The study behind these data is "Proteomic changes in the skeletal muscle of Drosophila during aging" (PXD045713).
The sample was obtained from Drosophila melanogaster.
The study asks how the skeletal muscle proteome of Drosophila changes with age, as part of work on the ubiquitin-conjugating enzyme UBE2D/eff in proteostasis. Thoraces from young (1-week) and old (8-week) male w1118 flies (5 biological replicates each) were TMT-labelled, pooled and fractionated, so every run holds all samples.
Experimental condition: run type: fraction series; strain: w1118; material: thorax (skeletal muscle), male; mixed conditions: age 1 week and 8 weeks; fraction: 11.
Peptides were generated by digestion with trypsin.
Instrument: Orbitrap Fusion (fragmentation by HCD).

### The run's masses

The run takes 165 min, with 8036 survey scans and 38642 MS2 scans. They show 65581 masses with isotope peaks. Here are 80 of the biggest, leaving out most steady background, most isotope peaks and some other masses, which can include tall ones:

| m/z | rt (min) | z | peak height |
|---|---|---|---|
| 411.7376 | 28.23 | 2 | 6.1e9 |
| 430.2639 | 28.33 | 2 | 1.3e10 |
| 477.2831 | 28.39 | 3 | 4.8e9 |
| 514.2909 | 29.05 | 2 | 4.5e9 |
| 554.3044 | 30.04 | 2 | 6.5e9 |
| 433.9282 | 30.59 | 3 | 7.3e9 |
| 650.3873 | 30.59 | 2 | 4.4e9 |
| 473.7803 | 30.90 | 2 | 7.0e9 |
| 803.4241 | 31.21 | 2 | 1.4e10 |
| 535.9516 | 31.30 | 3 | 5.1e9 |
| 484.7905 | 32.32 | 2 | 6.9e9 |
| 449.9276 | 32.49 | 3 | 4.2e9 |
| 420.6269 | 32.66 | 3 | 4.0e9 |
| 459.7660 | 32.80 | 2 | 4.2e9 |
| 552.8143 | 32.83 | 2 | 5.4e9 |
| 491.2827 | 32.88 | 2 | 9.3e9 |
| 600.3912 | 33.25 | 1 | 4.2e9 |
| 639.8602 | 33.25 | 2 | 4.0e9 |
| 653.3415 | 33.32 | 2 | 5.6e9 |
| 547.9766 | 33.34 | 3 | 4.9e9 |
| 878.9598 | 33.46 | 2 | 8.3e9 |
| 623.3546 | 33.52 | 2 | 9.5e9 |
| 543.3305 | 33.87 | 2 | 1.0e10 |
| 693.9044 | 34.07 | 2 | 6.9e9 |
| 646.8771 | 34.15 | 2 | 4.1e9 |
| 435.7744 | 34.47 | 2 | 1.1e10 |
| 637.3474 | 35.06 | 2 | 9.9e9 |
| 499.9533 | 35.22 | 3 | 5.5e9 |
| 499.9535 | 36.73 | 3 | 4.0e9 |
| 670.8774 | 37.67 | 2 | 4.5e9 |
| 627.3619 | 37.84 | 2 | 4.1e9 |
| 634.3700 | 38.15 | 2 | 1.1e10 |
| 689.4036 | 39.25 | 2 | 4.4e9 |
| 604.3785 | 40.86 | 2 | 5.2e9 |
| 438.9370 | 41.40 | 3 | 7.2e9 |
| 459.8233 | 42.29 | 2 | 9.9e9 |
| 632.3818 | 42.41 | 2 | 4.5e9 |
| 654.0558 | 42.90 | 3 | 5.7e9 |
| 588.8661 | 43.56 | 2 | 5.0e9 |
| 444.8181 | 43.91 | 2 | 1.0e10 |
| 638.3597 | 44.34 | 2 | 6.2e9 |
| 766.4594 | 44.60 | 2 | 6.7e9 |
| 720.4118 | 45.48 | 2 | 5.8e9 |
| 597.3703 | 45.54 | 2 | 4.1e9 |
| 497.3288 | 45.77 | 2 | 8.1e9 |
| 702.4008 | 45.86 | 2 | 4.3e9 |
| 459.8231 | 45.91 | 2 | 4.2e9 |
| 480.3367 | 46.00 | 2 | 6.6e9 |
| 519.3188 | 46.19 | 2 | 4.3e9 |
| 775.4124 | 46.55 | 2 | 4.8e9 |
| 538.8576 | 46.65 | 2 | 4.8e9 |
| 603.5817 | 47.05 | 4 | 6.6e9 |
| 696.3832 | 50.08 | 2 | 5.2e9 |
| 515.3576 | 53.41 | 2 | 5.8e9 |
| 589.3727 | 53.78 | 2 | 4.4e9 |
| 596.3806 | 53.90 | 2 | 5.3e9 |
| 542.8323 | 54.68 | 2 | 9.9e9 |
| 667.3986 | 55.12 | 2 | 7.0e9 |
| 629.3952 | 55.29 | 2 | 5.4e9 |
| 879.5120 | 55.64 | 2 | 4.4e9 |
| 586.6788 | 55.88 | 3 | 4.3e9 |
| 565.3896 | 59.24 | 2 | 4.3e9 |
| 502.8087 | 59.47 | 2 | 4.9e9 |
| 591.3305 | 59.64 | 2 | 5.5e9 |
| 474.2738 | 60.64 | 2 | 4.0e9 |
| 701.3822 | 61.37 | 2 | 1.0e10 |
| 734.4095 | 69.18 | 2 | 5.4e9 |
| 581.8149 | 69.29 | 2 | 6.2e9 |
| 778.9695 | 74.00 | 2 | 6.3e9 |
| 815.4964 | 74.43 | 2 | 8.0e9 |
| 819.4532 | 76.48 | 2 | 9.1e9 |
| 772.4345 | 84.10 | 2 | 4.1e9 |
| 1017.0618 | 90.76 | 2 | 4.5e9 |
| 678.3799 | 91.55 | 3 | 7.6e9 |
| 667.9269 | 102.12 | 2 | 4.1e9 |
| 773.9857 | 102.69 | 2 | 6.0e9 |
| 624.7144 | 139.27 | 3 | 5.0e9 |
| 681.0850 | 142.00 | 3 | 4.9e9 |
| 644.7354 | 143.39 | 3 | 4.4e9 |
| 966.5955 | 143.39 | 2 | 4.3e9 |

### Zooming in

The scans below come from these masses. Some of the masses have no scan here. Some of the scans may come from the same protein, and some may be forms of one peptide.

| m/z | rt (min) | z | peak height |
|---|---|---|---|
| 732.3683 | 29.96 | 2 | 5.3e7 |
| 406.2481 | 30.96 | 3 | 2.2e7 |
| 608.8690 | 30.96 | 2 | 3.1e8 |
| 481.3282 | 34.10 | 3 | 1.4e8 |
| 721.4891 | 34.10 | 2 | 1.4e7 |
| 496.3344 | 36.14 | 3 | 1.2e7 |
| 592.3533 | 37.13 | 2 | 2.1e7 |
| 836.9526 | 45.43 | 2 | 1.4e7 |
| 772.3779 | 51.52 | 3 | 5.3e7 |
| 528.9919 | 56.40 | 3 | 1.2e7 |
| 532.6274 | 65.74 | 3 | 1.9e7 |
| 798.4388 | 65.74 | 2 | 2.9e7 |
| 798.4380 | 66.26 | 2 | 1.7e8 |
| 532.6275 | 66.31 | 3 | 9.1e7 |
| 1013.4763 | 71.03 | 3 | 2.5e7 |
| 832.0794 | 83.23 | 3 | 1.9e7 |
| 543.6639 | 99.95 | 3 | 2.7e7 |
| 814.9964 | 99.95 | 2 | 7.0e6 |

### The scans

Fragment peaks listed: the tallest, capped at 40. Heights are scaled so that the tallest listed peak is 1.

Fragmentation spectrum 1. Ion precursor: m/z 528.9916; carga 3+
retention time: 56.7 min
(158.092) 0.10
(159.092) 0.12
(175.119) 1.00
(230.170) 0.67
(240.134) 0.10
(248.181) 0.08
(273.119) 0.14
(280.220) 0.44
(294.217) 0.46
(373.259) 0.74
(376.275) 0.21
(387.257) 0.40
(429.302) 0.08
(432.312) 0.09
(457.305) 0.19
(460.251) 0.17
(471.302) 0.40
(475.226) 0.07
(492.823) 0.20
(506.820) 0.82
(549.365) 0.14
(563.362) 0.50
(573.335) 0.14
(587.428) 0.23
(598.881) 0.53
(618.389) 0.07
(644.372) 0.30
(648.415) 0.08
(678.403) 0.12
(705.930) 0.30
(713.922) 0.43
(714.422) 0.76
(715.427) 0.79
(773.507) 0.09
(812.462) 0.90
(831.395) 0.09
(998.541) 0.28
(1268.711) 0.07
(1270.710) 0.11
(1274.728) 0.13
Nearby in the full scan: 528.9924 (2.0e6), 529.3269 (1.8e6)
Assignments:
158.092: y1-NH3
159.092: immonium W
175.119: y1
230.170: tag ion
240.134: int. PAA
273.119: y2-NH3
294.217: b1 2+
387.257: b2 2+
460.251: y4
471.302: b4 2+
506.820: b5 2+
563.362: b6 2+
573.335: y5
587.428: b1
598.881: b7 2+
644.372: y6
648.415: b8 2+
705.930: b9 2+
773.507: b2
812.462: y8
998.541: y9
Likeliest peptide: [TMT6plex]-K[TMT6plex]WPAAIAVDR (prob. 99%)
Protein: Probable cytochrome P450 9f2 (Cyp9f2, Q9VG82)

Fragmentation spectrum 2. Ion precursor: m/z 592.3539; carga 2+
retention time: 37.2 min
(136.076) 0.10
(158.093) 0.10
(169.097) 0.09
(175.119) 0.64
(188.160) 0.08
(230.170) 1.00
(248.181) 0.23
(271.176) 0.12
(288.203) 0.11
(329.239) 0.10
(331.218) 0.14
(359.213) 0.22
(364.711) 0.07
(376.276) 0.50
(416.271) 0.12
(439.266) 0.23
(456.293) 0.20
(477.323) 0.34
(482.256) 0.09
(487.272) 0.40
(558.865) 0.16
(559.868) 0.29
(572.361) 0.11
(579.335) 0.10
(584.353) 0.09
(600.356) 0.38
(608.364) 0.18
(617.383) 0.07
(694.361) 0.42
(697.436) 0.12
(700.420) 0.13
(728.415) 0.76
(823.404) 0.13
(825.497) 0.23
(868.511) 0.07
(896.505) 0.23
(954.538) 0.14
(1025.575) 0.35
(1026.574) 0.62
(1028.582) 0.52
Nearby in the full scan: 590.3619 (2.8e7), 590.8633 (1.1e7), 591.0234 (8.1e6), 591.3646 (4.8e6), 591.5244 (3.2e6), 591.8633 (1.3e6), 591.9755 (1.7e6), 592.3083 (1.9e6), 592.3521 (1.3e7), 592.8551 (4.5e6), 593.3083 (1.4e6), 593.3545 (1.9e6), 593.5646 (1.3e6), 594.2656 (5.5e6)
Assignments:
158.093: y1-NH3
169.097: int. PA
175.119: y1
230.170: tag ion
271.176: y2-NH3
288.203: y2
331.218: a1
359.213: b1
439.266: y4-NH3
456.293: y4
487.272: b2
572.361: a3
584.353: y5
600.356: b3
697.436: y6
700.420: a4
728.415: b4
825.497: y7
868.511: a6
896.505: b6
Likeliest peptide: [TMT6plex]-EQLQPALR (prob. 99%)
Protein: Transportin-3 (Tnpo-SR, Q9VQG0)

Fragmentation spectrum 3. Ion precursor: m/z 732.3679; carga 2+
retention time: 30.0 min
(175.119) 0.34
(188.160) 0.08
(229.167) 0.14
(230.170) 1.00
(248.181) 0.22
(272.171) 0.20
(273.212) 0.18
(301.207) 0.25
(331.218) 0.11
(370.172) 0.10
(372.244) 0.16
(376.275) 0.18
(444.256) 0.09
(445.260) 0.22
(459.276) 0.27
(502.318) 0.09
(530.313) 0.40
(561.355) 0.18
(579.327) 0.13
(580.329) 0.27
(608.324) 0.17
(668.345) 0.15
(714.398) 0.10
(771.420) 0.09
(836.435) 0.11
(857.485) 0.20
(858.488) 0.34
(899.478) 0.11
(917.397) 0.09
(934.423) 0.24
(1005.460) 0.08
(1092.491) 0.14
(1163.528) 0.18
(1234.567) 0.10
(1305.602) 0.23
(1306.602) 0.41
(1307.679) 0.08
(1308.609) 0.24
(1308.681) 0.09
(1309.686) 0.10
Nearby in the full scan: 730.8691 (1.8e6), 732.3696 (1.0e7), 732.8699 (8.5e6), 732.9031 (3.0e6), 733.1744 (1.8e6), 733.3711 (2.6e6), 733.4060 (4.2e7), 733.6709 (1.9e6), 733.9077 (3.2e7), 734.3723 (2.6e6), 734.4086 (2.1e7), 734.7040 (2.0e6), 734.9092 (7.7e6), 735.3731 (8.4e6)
Assignments:
175.119: y1
230.170: tag ion
273.212: a1
301.207: b1
370.172: int. PSGQ
372.244: b2
459.276: b3
502.318: a4
530.313: b4
714.398: b6
771.420: b7
899.478: b8
917.397: y8-NH3
934.423: y8
1005.460: y9
1092.491: y10
1163.528: y11
Likeliest peptide: [TMT6plex]-AASAPSGQQMMR (prob. 99%)
Protein: Solute carrier family 35 member B1 homolog (meigo, Q9VDD7)

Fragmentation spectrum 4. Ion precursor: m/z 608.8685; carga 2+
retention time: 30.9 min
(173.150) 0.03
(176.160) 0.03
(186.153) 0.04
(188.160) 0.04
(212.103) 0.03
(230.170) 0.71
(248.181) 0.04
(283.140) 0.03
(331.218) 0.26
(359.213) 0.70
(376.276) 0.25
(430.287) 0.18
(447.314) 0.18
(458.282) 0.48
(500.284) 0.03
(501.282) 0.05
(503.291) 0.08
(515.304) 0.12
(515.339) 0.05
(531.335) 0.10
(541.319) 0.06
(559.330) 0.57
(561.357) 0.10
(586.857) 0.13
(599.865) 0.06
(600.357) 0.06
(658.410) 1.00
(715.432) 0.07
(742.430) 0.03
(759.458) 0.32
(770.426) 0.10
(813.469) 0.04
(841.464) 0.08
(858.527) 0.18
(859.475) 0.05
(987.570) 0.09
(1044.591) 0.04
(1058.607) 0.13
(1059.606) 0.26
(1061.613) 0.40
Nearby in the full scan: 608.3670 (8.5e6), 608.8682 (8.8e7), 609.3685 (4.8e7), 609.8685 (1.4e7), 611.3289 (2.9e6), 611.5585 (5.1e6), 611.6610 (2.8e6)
Assignments:
212.103: int. PN
230.170: tag ion
283.140: int. PNA
331.218: a1
359.213: b1
376.276: y1
430.287: a2
447.314: y2
458.282: b2
531.335: a3
541.319: b3-H2O
559.330: b3
561.357: y3
599.865: prec-H2O 2+
600.357: prec-NH3 2+
658.410: y4
742.430: y5-NH3
759.458: y5
770.426: b5
813.469: a6
841.464: b6
858.527: y6
Likeliest peptide: [TMT6plex]-EVTPNAK[TMT6plex] (prob. 99%)
Protein: Hsc70-interacting protein 2 (HIP-R, Q86DS1)

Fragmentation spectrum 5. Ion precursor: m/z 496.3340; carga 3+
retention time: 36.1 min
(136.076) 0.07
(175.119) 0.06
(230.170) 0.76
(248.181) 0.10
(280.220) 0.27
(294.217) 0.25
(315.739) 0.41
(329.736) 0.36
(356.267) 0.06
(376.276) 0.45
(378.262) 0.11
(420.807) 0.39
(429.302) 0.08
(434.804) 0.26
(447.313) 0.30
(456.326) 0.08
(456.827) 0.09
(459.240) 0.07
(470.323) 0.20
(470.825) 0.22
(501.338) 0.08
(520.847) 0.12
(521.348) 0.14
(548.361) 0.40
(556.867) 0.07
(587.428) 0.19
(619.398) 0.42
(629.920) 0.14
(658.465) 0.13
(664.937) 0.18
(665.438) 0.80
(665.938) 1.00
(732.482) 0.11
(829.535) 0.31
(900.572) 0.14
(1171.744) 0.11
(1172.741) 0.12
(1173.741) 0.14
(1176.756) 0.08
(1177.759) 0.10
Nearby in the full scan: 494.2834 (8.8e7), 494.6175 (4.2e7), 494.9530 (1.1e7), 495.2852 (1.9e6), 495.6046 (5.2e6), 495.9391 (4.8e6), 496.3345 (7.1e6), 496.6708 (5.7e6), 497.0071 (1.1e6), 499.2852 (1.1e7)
Assignments:
230.170: tag ion
294.217: b1 2+
329.736: b2 2+
376.276: y1
378.262: b3 2+
429.302: y2-H2O
434.804: b4 2+
447.313: y2
470.323: b5 2+
470.825: b5 2+ iso1
520.847: b6 2+
521.348: b6 2+ iso1
548.361: y3
587.428: b1
619.398: y4
658.465: b2
732.482: y5
829.535: y6
900.572: y7
Likeliest peptide: [TMT6plex]-K[TMT6plex]APLATAK[TMT6plex] (prob. 99%)
Protein: Solute carrier family 35 member B1 homolog (meigo, Q9VDD7)

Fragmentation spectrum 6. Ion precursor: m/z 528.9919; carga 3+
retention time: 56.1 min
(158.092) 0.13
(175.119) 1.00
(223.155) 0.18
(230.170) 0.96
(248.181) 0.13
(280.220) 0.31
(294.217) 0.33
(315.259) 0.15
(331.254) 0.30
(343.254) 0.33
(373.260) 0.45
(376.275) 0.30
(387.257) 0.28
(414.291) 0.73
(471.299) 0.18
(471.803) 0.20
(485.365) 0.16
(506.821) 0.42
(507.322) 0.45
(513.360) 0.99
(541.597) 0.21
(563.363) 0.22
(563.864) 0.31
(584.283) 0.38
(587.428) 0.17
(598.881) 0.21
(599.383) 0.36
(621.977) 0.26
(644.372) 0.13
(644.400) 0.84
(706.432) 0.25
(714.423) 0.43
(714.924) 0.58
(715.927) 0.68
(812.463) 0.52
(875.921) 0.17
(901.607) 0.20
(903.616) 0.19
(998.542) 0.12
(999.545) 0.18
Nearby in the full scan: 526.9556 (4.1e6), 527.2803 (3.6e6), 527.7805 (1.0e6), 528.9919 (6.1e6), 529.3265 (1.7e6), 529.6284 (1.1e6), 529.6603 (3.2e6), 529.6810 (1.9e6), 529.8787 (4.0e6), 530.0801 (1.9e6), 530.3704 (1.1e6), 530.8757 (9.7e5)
The same precursor as scan 1. Shared peaks include scan 1's b4 2+, b5 2+, b6 2+, b7 2+, y1, y6, y8 and y9.
Assignments:
158.092: y1-NH3
175.119: y1
230.170: tag ion
294.217: b1 2+
387.257: b2 2+
471.299: b4 2+
471.803: b4 2+ iso1
506.821: b5 2+
507.322: b5 2+ iso1
563.363: b6 2+
563.864: b6 2+ iso1
587.428: b1
598.881: b7 2+
644.372: y6
812.463: y8
998.542: y9
Likeliest peptide: [TMT6plex]-K[TMT6plex]WPAAIAVDR (prob. 99%)
Protein: Probable cytochrome P450 9f2 (Cyp9f2, Q9VG82)

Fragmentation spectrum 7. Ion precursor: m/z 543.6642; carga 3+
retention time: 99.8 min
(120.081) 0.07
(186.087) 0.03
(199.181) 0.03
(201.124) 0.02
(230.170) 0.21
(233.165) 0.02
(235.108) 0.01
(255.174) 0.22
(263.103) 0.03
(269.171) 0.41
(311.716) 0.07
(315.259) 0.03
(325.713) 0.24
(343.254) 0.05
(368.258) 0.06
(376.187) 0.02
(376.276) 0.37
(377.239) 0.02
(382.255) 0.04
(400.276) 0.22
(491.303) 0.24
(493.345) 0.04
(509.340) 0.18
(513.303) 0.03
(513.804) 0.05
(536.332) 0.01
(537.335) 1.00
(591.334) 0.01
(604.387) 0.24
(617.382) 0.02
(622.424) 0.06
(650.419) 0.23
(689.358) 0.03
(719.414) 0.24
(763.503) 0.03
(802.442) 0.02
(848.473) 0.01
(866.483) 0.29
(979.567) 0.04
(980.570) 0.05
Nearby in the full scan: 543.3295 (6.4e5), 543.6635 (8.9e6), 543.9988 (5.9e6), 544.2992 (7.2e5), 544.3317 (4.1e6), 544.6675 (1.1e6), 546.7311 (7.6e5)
Assignments:
120.081: immonium F
230.170: tag ion
235.108: int. FD-CO
263.103: int. FD
269.171: b3 2+
315.259: a1
325.713: b4 2+
343.254: b1
376.187: int. IFD
376.276: y1
382.255: b5 2+
400.276: b2
491.303: y2
509.340: a3
513.303: b7 2+
537.335: b3
604.387: y3
622.424: a4
650.419: b4
719.414: y4
763.503: b5
848.473: y5-H2O
866.483: y5
979.567: y6
Likeliest peptide: [TMT6plex]-LGHLIFDLDK[TMT6plex] (prob. 99%)
Protein: Small ribosomal subunit protein uS2m (mRpS2, Q8MSS7)

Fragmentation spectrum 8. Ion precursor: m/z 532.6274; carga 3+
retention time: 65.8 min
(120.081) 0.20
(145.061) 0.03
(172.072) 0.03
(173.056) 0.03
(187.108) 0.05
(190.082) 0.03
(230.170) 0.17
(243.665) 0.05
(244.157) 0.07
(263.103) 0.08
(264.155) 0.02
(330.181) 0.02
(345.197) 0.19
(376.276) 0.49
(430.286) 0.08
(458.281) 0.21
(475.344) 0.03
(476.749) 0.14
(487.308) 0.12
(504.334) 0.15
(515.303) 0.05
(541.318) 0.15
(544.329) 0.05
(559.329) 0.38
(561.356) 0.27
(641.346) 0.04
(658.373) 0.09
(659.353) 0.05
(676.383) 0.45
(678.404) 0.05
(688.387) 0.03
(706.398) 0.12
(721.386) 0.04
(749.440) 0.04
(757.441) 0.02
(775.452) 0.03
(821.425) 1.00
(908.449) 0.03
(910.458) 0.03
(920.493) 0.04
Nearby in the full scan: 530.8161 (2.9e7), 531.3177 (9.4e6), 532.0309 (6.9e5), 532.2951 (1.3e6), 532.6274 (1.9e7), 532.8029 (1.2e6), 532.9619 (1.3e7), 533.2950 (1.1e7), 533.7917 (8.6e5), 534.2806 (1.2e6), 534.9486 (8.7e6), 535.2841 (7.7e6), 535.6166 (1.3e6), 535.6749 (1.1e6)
Assignments:
120.081: immonium F
145.061: int. DG-CO
173.056: int. DG
230.170: tag ion
244.157: y2-NH3 2+
263.103: int. FD
330.181: y4-NH3 2+
345.197: b1
376.276: y1
430.286: a2
458.281: b2
487.308: y2-NH3
504.334: y2
541.318: b3-H2O
544.329: y3-NH3
559.329: b3
561.356: y3
658.373: y4-H2O
659.353: y4-NH3
676.383: y4
678.404: a4
688.387: b4-H2O
706.398: b4
757.441: y5-H2O
775.452: y5
821.425: b5
920.493: b6
Likeliest peptide: [TMT6plex]-DITFDVDGQK[TMT6plex] (prob. 99%)
Protein: Probable cytochrome P450 9f2 (Cyp9f2, Q9VG82)

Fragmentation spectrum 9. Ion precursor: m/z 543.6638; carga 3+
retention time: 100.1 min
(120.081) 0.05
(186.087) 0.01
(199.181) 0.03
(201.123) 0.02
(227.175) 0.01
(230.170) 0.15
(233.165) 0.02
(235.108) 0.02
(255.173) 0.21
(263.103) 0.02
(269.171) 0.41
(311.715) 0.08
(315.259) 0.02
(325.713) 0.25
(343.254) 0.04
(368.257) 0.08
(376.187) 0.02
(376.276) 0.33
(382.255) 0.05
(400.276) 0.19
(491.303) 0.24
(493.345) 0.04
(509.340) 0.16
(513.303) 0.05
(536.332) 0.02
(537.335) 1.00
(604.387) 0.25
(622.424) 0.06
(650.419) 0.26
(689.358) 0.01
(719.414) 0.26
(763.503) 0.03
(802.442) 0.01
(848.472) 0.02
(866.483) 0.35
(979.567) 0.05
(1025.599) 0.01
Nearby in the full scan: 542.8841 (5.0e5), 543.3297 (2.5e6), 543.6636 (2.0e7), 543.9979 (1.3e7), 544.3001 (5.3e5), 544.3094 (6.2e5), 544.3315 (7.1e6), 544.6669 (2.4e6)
Same precursor as scan 7 and at about the same time. Recurring here: scan 7's b5 2+, b7 2+, y1, y2, y3, y4, y5 and y6.
Assignments:
120.081: immonium F
199.181: int. LI-CO
227.175: int. LI
230.170: tag ion
235.108: int. FD-CO
263.103: int. FD
269.171: b3 2+
315.259: a1
325.713: b4 2+
343.254: b1
376.187: int. IFD
376.276: y1
382.255: b5 2+
400.276: b2
491.303: y2
509.340: a3
513.303: b7 2+
537.335: b3
604.387: y3
622.424: a4
650.419: b4
719.414: y4
763.503: b5
848.472: y5-H2O
866.483: y5
979.567: y6
1025.599: b7
Likeliest peptide: [TMT6plex]-LGHLIFDLDK[TMT6plex] (prob. 99%)
Protein: Small ribosomal subunit protein uS2m (mRpS2, Q8MSS7)

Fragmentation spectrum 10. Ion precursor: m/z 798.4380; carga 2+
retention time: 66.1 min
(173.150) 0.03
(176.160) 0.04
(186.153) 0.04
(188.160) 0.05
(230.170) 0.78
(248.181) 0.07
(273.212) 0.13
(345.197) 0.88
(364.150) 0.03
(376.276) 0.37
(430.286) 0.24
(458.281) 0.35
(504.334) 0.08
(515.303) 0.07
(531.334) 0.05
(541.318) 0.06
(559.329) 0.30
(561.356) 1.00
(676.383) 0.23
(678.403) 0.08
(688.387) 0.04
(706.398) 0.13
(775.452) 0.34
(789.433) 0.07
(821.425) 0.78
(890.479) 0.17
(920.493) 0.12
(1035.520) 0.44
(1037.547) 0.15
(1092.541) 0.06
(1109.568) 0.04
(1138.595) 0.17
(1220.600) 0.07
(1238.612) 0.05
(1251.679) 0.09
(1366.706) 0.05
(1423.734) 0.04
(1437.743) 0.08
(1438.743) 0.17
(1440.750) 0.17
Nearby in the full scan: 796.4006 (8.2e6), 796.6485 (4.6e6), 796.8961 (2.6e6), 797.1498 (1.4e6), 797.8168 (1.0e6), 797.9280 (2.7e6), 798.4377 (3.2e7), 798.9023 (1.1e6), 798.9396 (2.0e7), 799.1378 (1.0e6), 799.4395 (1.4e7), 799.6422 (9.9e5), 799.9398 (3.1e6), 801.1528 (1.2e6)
Same neutral mass as scan 8, in a different charge state and at about the same time. The peaks in common include scan 8's b4, b5, b6, y1, y2, y3, y4 and y5.
Assignments:
230.170: tag ion
345.197: b1
364.150: int. TFD
376.276: y1
430.286: a2
458.281: b2
504.334: y2
531.334: a3
541.318: b3-H2O
559.329: b3
561.356: y3
676.383: y4
678.403: a4
688.387: b4-H2O
706.398: b4
775.452: y5
789.433: prec-H2O 2+
821.425: b5
890.479: y6
920.493: b6
1035.520: b7
1037.547: y7
1092.541: b8
1138.595: y8
1220.600: b9
1251.679: y9
Likeliest peptide: [TMT6plex]-DITFDVDGQK[TMT6plex] (prob. 99%)
Protein: Probable cytochrome P450 9f2 (Cyp9f2, Q9VG82)

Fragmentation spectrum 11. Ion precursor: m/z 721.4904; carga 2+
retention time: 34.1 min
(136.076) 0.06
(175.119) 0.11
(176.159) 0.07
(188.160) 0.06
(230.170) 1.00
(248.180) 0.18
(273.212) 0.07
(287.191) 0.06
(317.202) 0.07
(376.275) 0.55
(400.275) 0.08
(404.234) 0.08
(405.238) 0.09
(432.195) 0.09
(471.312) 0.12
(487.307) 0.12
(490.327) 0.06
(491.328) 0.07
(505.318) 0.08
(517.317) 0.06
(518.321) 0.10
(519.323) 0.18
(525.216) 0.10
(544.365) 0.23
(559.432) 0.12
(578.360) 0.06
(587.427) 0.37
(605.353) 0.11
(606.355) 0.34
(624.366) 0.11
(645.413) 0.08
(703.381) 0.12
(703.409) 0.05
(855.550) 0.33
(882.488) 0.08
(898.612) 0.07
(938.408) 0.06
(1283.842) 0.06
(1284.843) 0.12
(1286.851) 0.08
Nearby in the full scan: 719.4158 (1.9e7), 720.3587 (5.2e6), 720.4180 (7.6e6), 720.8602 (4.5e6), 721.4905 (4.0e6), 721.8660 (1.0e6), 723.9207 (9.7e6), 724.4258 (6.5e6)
Assignments:
230.170: tag ion
376.275: y1
544.365: y3
559.432: a1
587.427: b1
645.413: y4
855.550: y6
898.612: b4
Likeliest peptide: [TMT6plex]-K[TMT6plex]PITPAK[TMT6plex] (prob. 95%)
Protein: Protein DEK (Dek, Q8T0D3)

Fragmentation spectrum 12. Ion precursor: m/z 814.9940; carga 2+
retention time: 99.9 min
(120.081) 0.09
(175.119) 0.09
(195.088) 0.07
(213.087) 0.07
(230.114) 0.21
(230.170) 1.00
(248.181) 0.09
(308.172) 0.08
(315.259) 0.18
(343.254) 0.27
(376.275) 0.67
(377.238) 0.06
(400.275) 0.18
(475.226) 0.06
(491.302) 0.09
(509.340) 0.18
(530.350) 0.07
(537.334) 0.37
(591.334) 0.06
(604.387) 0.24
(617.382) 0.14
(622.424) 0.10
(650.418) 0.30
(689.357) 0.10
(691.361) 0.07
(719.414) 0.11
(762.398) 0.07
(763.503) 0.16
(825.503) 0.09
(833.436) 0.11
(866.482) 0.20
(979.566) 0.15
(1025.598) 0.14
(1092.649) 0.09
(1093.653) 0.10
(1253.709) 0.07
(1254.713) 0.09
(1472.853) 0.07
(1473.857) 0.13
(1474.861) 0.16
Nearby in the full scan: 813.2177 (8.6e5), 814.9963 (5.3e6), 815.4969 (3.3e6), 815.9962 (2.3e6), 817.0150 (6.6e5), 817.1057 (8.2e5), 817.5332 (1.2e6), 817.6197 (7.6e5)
The same neutral mass as scan 7, at another charge and at about the same time. The peaks in common include that scan's b4, b5, y1, y2, y3, y4, y5 and y6.
Assignments:
120.081: immonium F
195.088: int. GH
230.170: tag ion
308.172: int. GHL
315.259: a1
343.254: b1
376.275: y1
400.275: b2
491.302: y2
509.340: a3
537.334: b3
604.387: y3
622.424: a4
650.418: b4
719.414: y4
763.503: b5
866.482: y5
979.566: y6
1025.598: b7
1092.649: y7
1093.653: y7 iso1
1253.709: b9
1254.713: b9 iso1
Likeliest peptide: [TMT6plex]-LGHLIFDLDK[TMT6plex] (prob. 99%)
Protein: Small ribosomal subunit protein uS2m (mRpS2, Q8MSS7)

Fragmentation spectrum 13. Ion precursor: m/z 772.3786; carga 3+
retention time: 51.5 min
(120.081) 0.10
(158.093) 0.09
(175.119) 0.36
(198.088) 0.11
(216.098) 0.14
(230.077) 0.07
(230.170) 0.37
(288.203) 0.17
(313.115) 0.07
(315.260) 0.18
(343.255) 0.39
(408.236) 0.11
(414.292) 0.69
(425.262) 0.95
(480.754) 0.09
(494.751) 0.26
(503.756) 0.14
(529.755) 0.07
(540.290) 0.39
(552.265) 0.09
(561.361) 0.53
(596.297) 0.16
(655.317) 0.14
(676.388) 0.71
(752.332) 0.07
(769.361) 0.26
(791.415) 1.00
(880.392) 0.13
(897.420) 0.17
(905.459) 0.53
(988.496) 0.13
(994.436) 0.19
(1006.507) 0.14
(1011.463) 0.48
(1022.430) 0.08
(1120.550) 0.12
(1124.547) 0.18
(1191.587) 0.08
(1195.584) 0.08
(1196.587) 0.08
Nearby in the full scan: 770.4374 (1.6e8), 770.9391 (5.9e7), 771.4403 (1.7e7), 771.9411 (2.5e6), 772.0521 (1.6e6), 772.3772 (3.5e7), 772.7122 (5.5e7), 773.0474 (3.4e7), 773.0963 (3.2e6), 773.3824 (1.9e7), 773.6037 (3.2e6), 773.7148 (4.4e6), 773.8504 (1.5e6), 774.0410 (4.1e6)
Assignments:
120.081: immonium F
158.093: y1-NH3
175.119: y1
198.088: int. NT-H2O
216.098: int. NT
230.077: int. DN
230.170: tag ion
288.203: y2
315.260: a1
343.255: b1
408.236: y3-NH3
414.292: b2
425.262: y3
540.290: y4
561.361: b3
655.317: y5
676.388: b4
752.332: y6-NH3
769.361: y6
791.415: b5
880.392: y7-NH3
897.420: y7
905.459: b6
988.496: b7-H2O
994.436: y8-NH3
1006.507: b7
1011.463: y8
1120.550: b8
1124.547: y9
1191.587: b9
1195.584: y10
1196.587: y10 iso1
Likeliest peptide: [TMT6plex]-IAFDDNTNALNQNDDHIR (prob. 99%)
Protein: RE62284p (Ced-12, Q8MS15)

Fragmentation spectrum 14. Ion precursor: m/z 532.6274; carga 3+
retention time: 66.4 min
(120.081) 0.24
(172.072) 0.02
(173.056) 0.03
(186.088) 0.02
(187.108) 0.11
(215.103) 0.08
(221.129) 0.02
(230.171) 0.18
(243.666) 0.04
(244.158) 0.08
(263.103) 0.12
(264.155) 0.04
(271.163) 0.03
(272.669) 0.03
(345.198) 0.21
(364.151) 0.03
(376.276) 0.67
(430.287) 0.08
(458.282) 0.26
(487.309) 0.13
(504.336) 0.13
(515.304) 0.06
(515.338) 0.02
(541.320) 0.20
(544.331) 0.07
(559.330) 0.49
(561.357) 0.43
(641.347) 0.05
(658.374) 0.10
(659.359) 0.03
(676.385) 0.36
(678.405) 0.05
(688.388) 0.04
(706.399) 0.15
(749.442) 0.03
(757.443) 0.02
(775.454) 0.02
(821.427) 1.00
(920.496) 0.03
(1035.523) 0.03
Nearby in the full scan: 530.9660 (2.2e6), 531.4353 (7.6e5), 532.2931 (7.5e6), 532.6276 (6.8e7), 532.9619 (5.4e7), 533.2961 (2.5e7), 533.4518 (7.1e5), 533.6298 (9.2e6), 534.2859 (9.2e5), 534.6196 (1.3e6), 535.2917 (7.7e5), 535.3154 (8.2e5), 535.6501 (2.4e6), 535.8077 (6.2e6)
The same precursor as scan 8. Shared peaks include that scan's b4, b5, b6, y1, y2, y3, y4 and y5.
Assignments:
120.081: immonium F
173.056: int. DG
186.088: int. GQ
187.108: int. DV-CO
215.103: int. DV
230.171: tag ion
244.158: y2-NH3 2+
263.103: int. FD
272.669: y3-NH3 2+
345.198: b1
364.151: int. TFD
376.276: y1
430.287: a2
458.282: b2
487.309: y2-NH3
504.336: y2
541.320: b3-H2O
544.331: y3-NH3
559.330: b3
561.357: y3
658.374: y4-H2O
659.359: y4-NH3
676.385: y4
678.405: a4
688.388: b4-H2O
706.399: b4
757.443: y5-H2O
775.454: y5
821.427: b5
920.496: b6
1035.523: b7
Likeliest peptide: [TMT6plex]-DITFDVDGQK[TMT6plex] (prob. 99%)
Protein: Probable cytochrome P450 9f2 (Cyp9f2, Q9VG82)

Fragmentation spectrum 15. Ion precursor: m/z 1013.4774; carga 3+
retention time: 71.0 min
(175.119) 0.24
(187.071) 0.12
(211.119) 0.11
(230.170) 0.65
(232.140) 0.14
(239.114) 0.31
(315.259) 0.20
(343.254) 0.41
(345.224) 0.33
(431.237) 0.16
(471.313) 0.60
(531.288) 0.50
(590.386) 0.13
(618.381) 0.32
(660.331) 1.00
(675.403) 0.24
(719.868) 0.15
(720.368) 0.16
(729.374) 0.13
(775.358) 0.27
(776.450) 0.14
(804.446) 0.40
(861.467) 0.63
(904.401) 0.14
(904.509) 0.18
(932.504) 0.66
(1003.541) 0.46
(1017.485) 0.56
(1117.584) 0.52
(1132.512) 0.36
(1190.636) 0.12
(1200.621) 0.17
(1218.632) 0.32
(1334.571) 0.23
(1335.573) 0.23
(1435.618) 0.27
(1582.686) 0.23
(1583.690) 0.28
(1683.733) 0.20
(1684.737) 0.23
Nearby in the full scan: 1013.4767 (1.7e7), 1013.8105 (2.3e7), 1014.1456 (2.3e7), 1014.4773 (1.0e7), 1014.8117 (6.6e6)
Assignments:
175.119: y1
187.071: int. GE
211.119: int. TH-CO
230.170: tag ion
232.140: y2
239.114: int. TH
315.259: a1
343.254: b1
345.224: y3
471.313: b2
531.288: y5
590.386: a3
618.381: b3
660.331: y6
675.403: b4
719.868: b12-H2O 2+
720.368: b12-H2O 2+ iso1
775.358: y7
776.450: a5
804.446: b5
861.467: b6
904.401: y8
904.509: a7
932.504: b7
1003.541: b8
1017.485: y9
1117.584: b9
1132.512: y10
1190.636: a10
1200.621: b10-H2O
1218.632: b10
1334.571: y12
1335.573: y12 iso1
1435.618: y13
1582.686: y14
1583.690: y14 iso1
1683.733: y15
1684.737: y15 iso1
Likeliest peptide: [TMT6plex]-LQFGEGAANTHTFTSDDLEDEGEIGR (prob. 99%)
Protein: mitogen-activated protein kinase kinase (Mkk4, Q7KPX5)

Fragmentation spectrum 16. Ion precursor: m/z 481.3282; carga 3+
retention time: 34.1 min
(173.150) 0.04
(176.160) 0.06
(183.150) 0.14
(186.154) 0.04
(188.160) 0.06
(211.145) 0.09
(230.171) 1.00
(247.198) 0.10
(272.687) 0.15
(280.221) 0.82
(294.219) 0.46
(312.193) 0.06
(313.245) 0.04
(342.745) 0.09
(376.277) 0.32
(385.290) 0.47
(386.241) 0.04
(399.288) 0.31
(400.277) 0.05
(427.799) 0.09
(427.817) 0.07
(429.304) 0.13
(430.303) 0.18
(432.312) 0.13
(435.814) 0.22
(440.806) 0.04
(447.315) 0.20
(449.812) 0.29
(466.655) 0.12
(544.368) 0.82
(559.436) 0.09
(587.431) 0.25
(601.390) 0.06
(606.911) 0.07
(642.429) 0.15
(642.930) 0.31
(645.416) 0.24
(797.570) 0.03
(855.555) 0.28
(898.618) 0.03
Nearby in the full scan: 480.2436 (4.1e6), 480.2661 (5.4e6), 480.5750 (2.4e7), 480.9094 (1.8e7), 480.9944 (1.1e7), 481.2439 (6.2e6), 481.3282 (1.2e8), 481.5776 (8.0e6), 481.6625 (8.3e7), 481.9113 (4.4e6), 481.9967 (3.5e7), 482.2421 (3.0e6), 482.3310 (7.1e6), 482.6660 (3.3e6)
Same neutral mass as scan 11, in a different charge state and at about the same time. The peaks in common include scan 11's b1, b4, y1, y3, y4 and y6.
Assignments:
183.150: int. PI-CO
211.145: int. PI
230.171: tag ion
272.687: y3 2+
294.219: b1 2+
312.193: int. PIT
342.745: b2 2+
376.277: y1
399.288: b3 2+
429.304: y2-H2O
440.806: b4-H2O 2+
447.315: y2
449.812: b4 2+
544.368: y3
559.436: a1
587.431: b1
645.416: y4
797.570: b3
855.555: y6
898.618: b4
Likeliest peptide: [TMT6plex]-K[TMT6plex]PITPAK[TMT6plex] (prob. 99%)
Protein: Protein DEK (Dek, Q8T0D3)

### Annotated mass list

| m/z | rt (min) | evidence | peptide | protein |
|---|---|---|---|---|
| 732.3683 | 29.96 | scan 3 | [TMT6plex]-AASAPSGQQMMR | meigo |
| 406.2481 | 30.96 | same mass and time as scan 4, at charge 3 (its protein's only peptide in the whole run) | [TMT6plex]-EVTPNAK[TMT6plex] | HIP-R (rests on one peptide) |
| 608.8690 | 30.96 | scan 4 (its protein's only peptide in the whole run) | [TMT6plex]-EVTPNAK[TMT6plex] | HIP-R (rests on one peptide) |
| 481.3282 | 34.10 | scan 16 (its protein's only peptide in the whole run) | [TMT6plex]-K[TMT6plex]PITPAK[TMT6plex] | Dek (rests on one peptide) |
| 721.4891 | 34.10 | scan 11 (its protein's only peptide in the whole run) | [TMT6plex]-K[TMT6plex]PITPAK[TMT6plex] | Dek (rests on one peptide) |
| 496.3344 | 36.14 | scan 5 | [TMT6plex]-K[TMT6plex]APLATAK[TMT6plex] | meigo |
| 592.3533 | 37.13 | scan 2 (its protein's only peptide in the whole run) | [TMT6plex]-EQLQPALR | Tnpo-SR (rests on one peptide) |
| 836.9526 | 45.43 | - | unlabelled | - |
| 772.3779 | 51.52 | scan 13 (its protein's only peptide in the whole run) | [TMT6plex]-IAFDDNTNALNQNDDHIR | Ced-12 (rests on one peptide) |
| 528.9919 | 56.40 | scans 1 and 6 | [TMT6plex]-K[TMT6plex]WPAAIAVDR | Cyp9f2 |
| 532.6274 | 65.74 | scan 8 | [TMT6plex]-DITFDVDGQK[TMT6plex] | Cyp9f2 |
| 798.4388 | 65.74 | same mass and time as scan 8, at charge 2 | [TMT6plex]-DITFDVDGQK[TMT6plex] | Cyp9f2 |
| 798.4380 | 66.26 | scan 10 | [TMT6plex]-DITFDVDGQK[TMT6plex] | Cyp9f2 |
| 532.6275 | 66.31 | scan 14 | [TMT6plex]-DITFDVDGQK[TMT6plex] | Cyp9f2 |
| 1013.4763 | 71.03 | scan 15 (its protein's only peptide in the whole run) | [TMT6plex]-LQFGEGAANTHTFTSDDLEDEGEIGR | Mkk4 (rests on one peptide) |
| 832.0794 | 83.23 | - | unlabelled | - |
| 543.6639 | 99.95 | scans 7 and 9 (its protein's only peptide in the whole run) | [TMT6plex]-LGHLIFDLDK[TMT6plex] | mRpS2 (rests on one peptide) |
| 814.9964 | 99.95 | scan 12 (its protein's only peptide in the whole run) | [TMT6plex]-LGHLIFDLDK[TMT6plex] | mRpS2 (rests on one peptide) |

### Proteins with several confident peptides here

- Scans 1, 6, 8, 10 and 14: 2 peptides of Probable cytochrome P450 9f2 (Cyp9f2, Q9VG82). These scans cover residues 380-389 and 394-403 of its 516 residues.
- Scans 3 and 5: 2 peptides of Solute carrier family 35 member B1 homolog (meigo, Q9VDD7). These scans cover residues 194-205 and 315-322 of its 338 residues.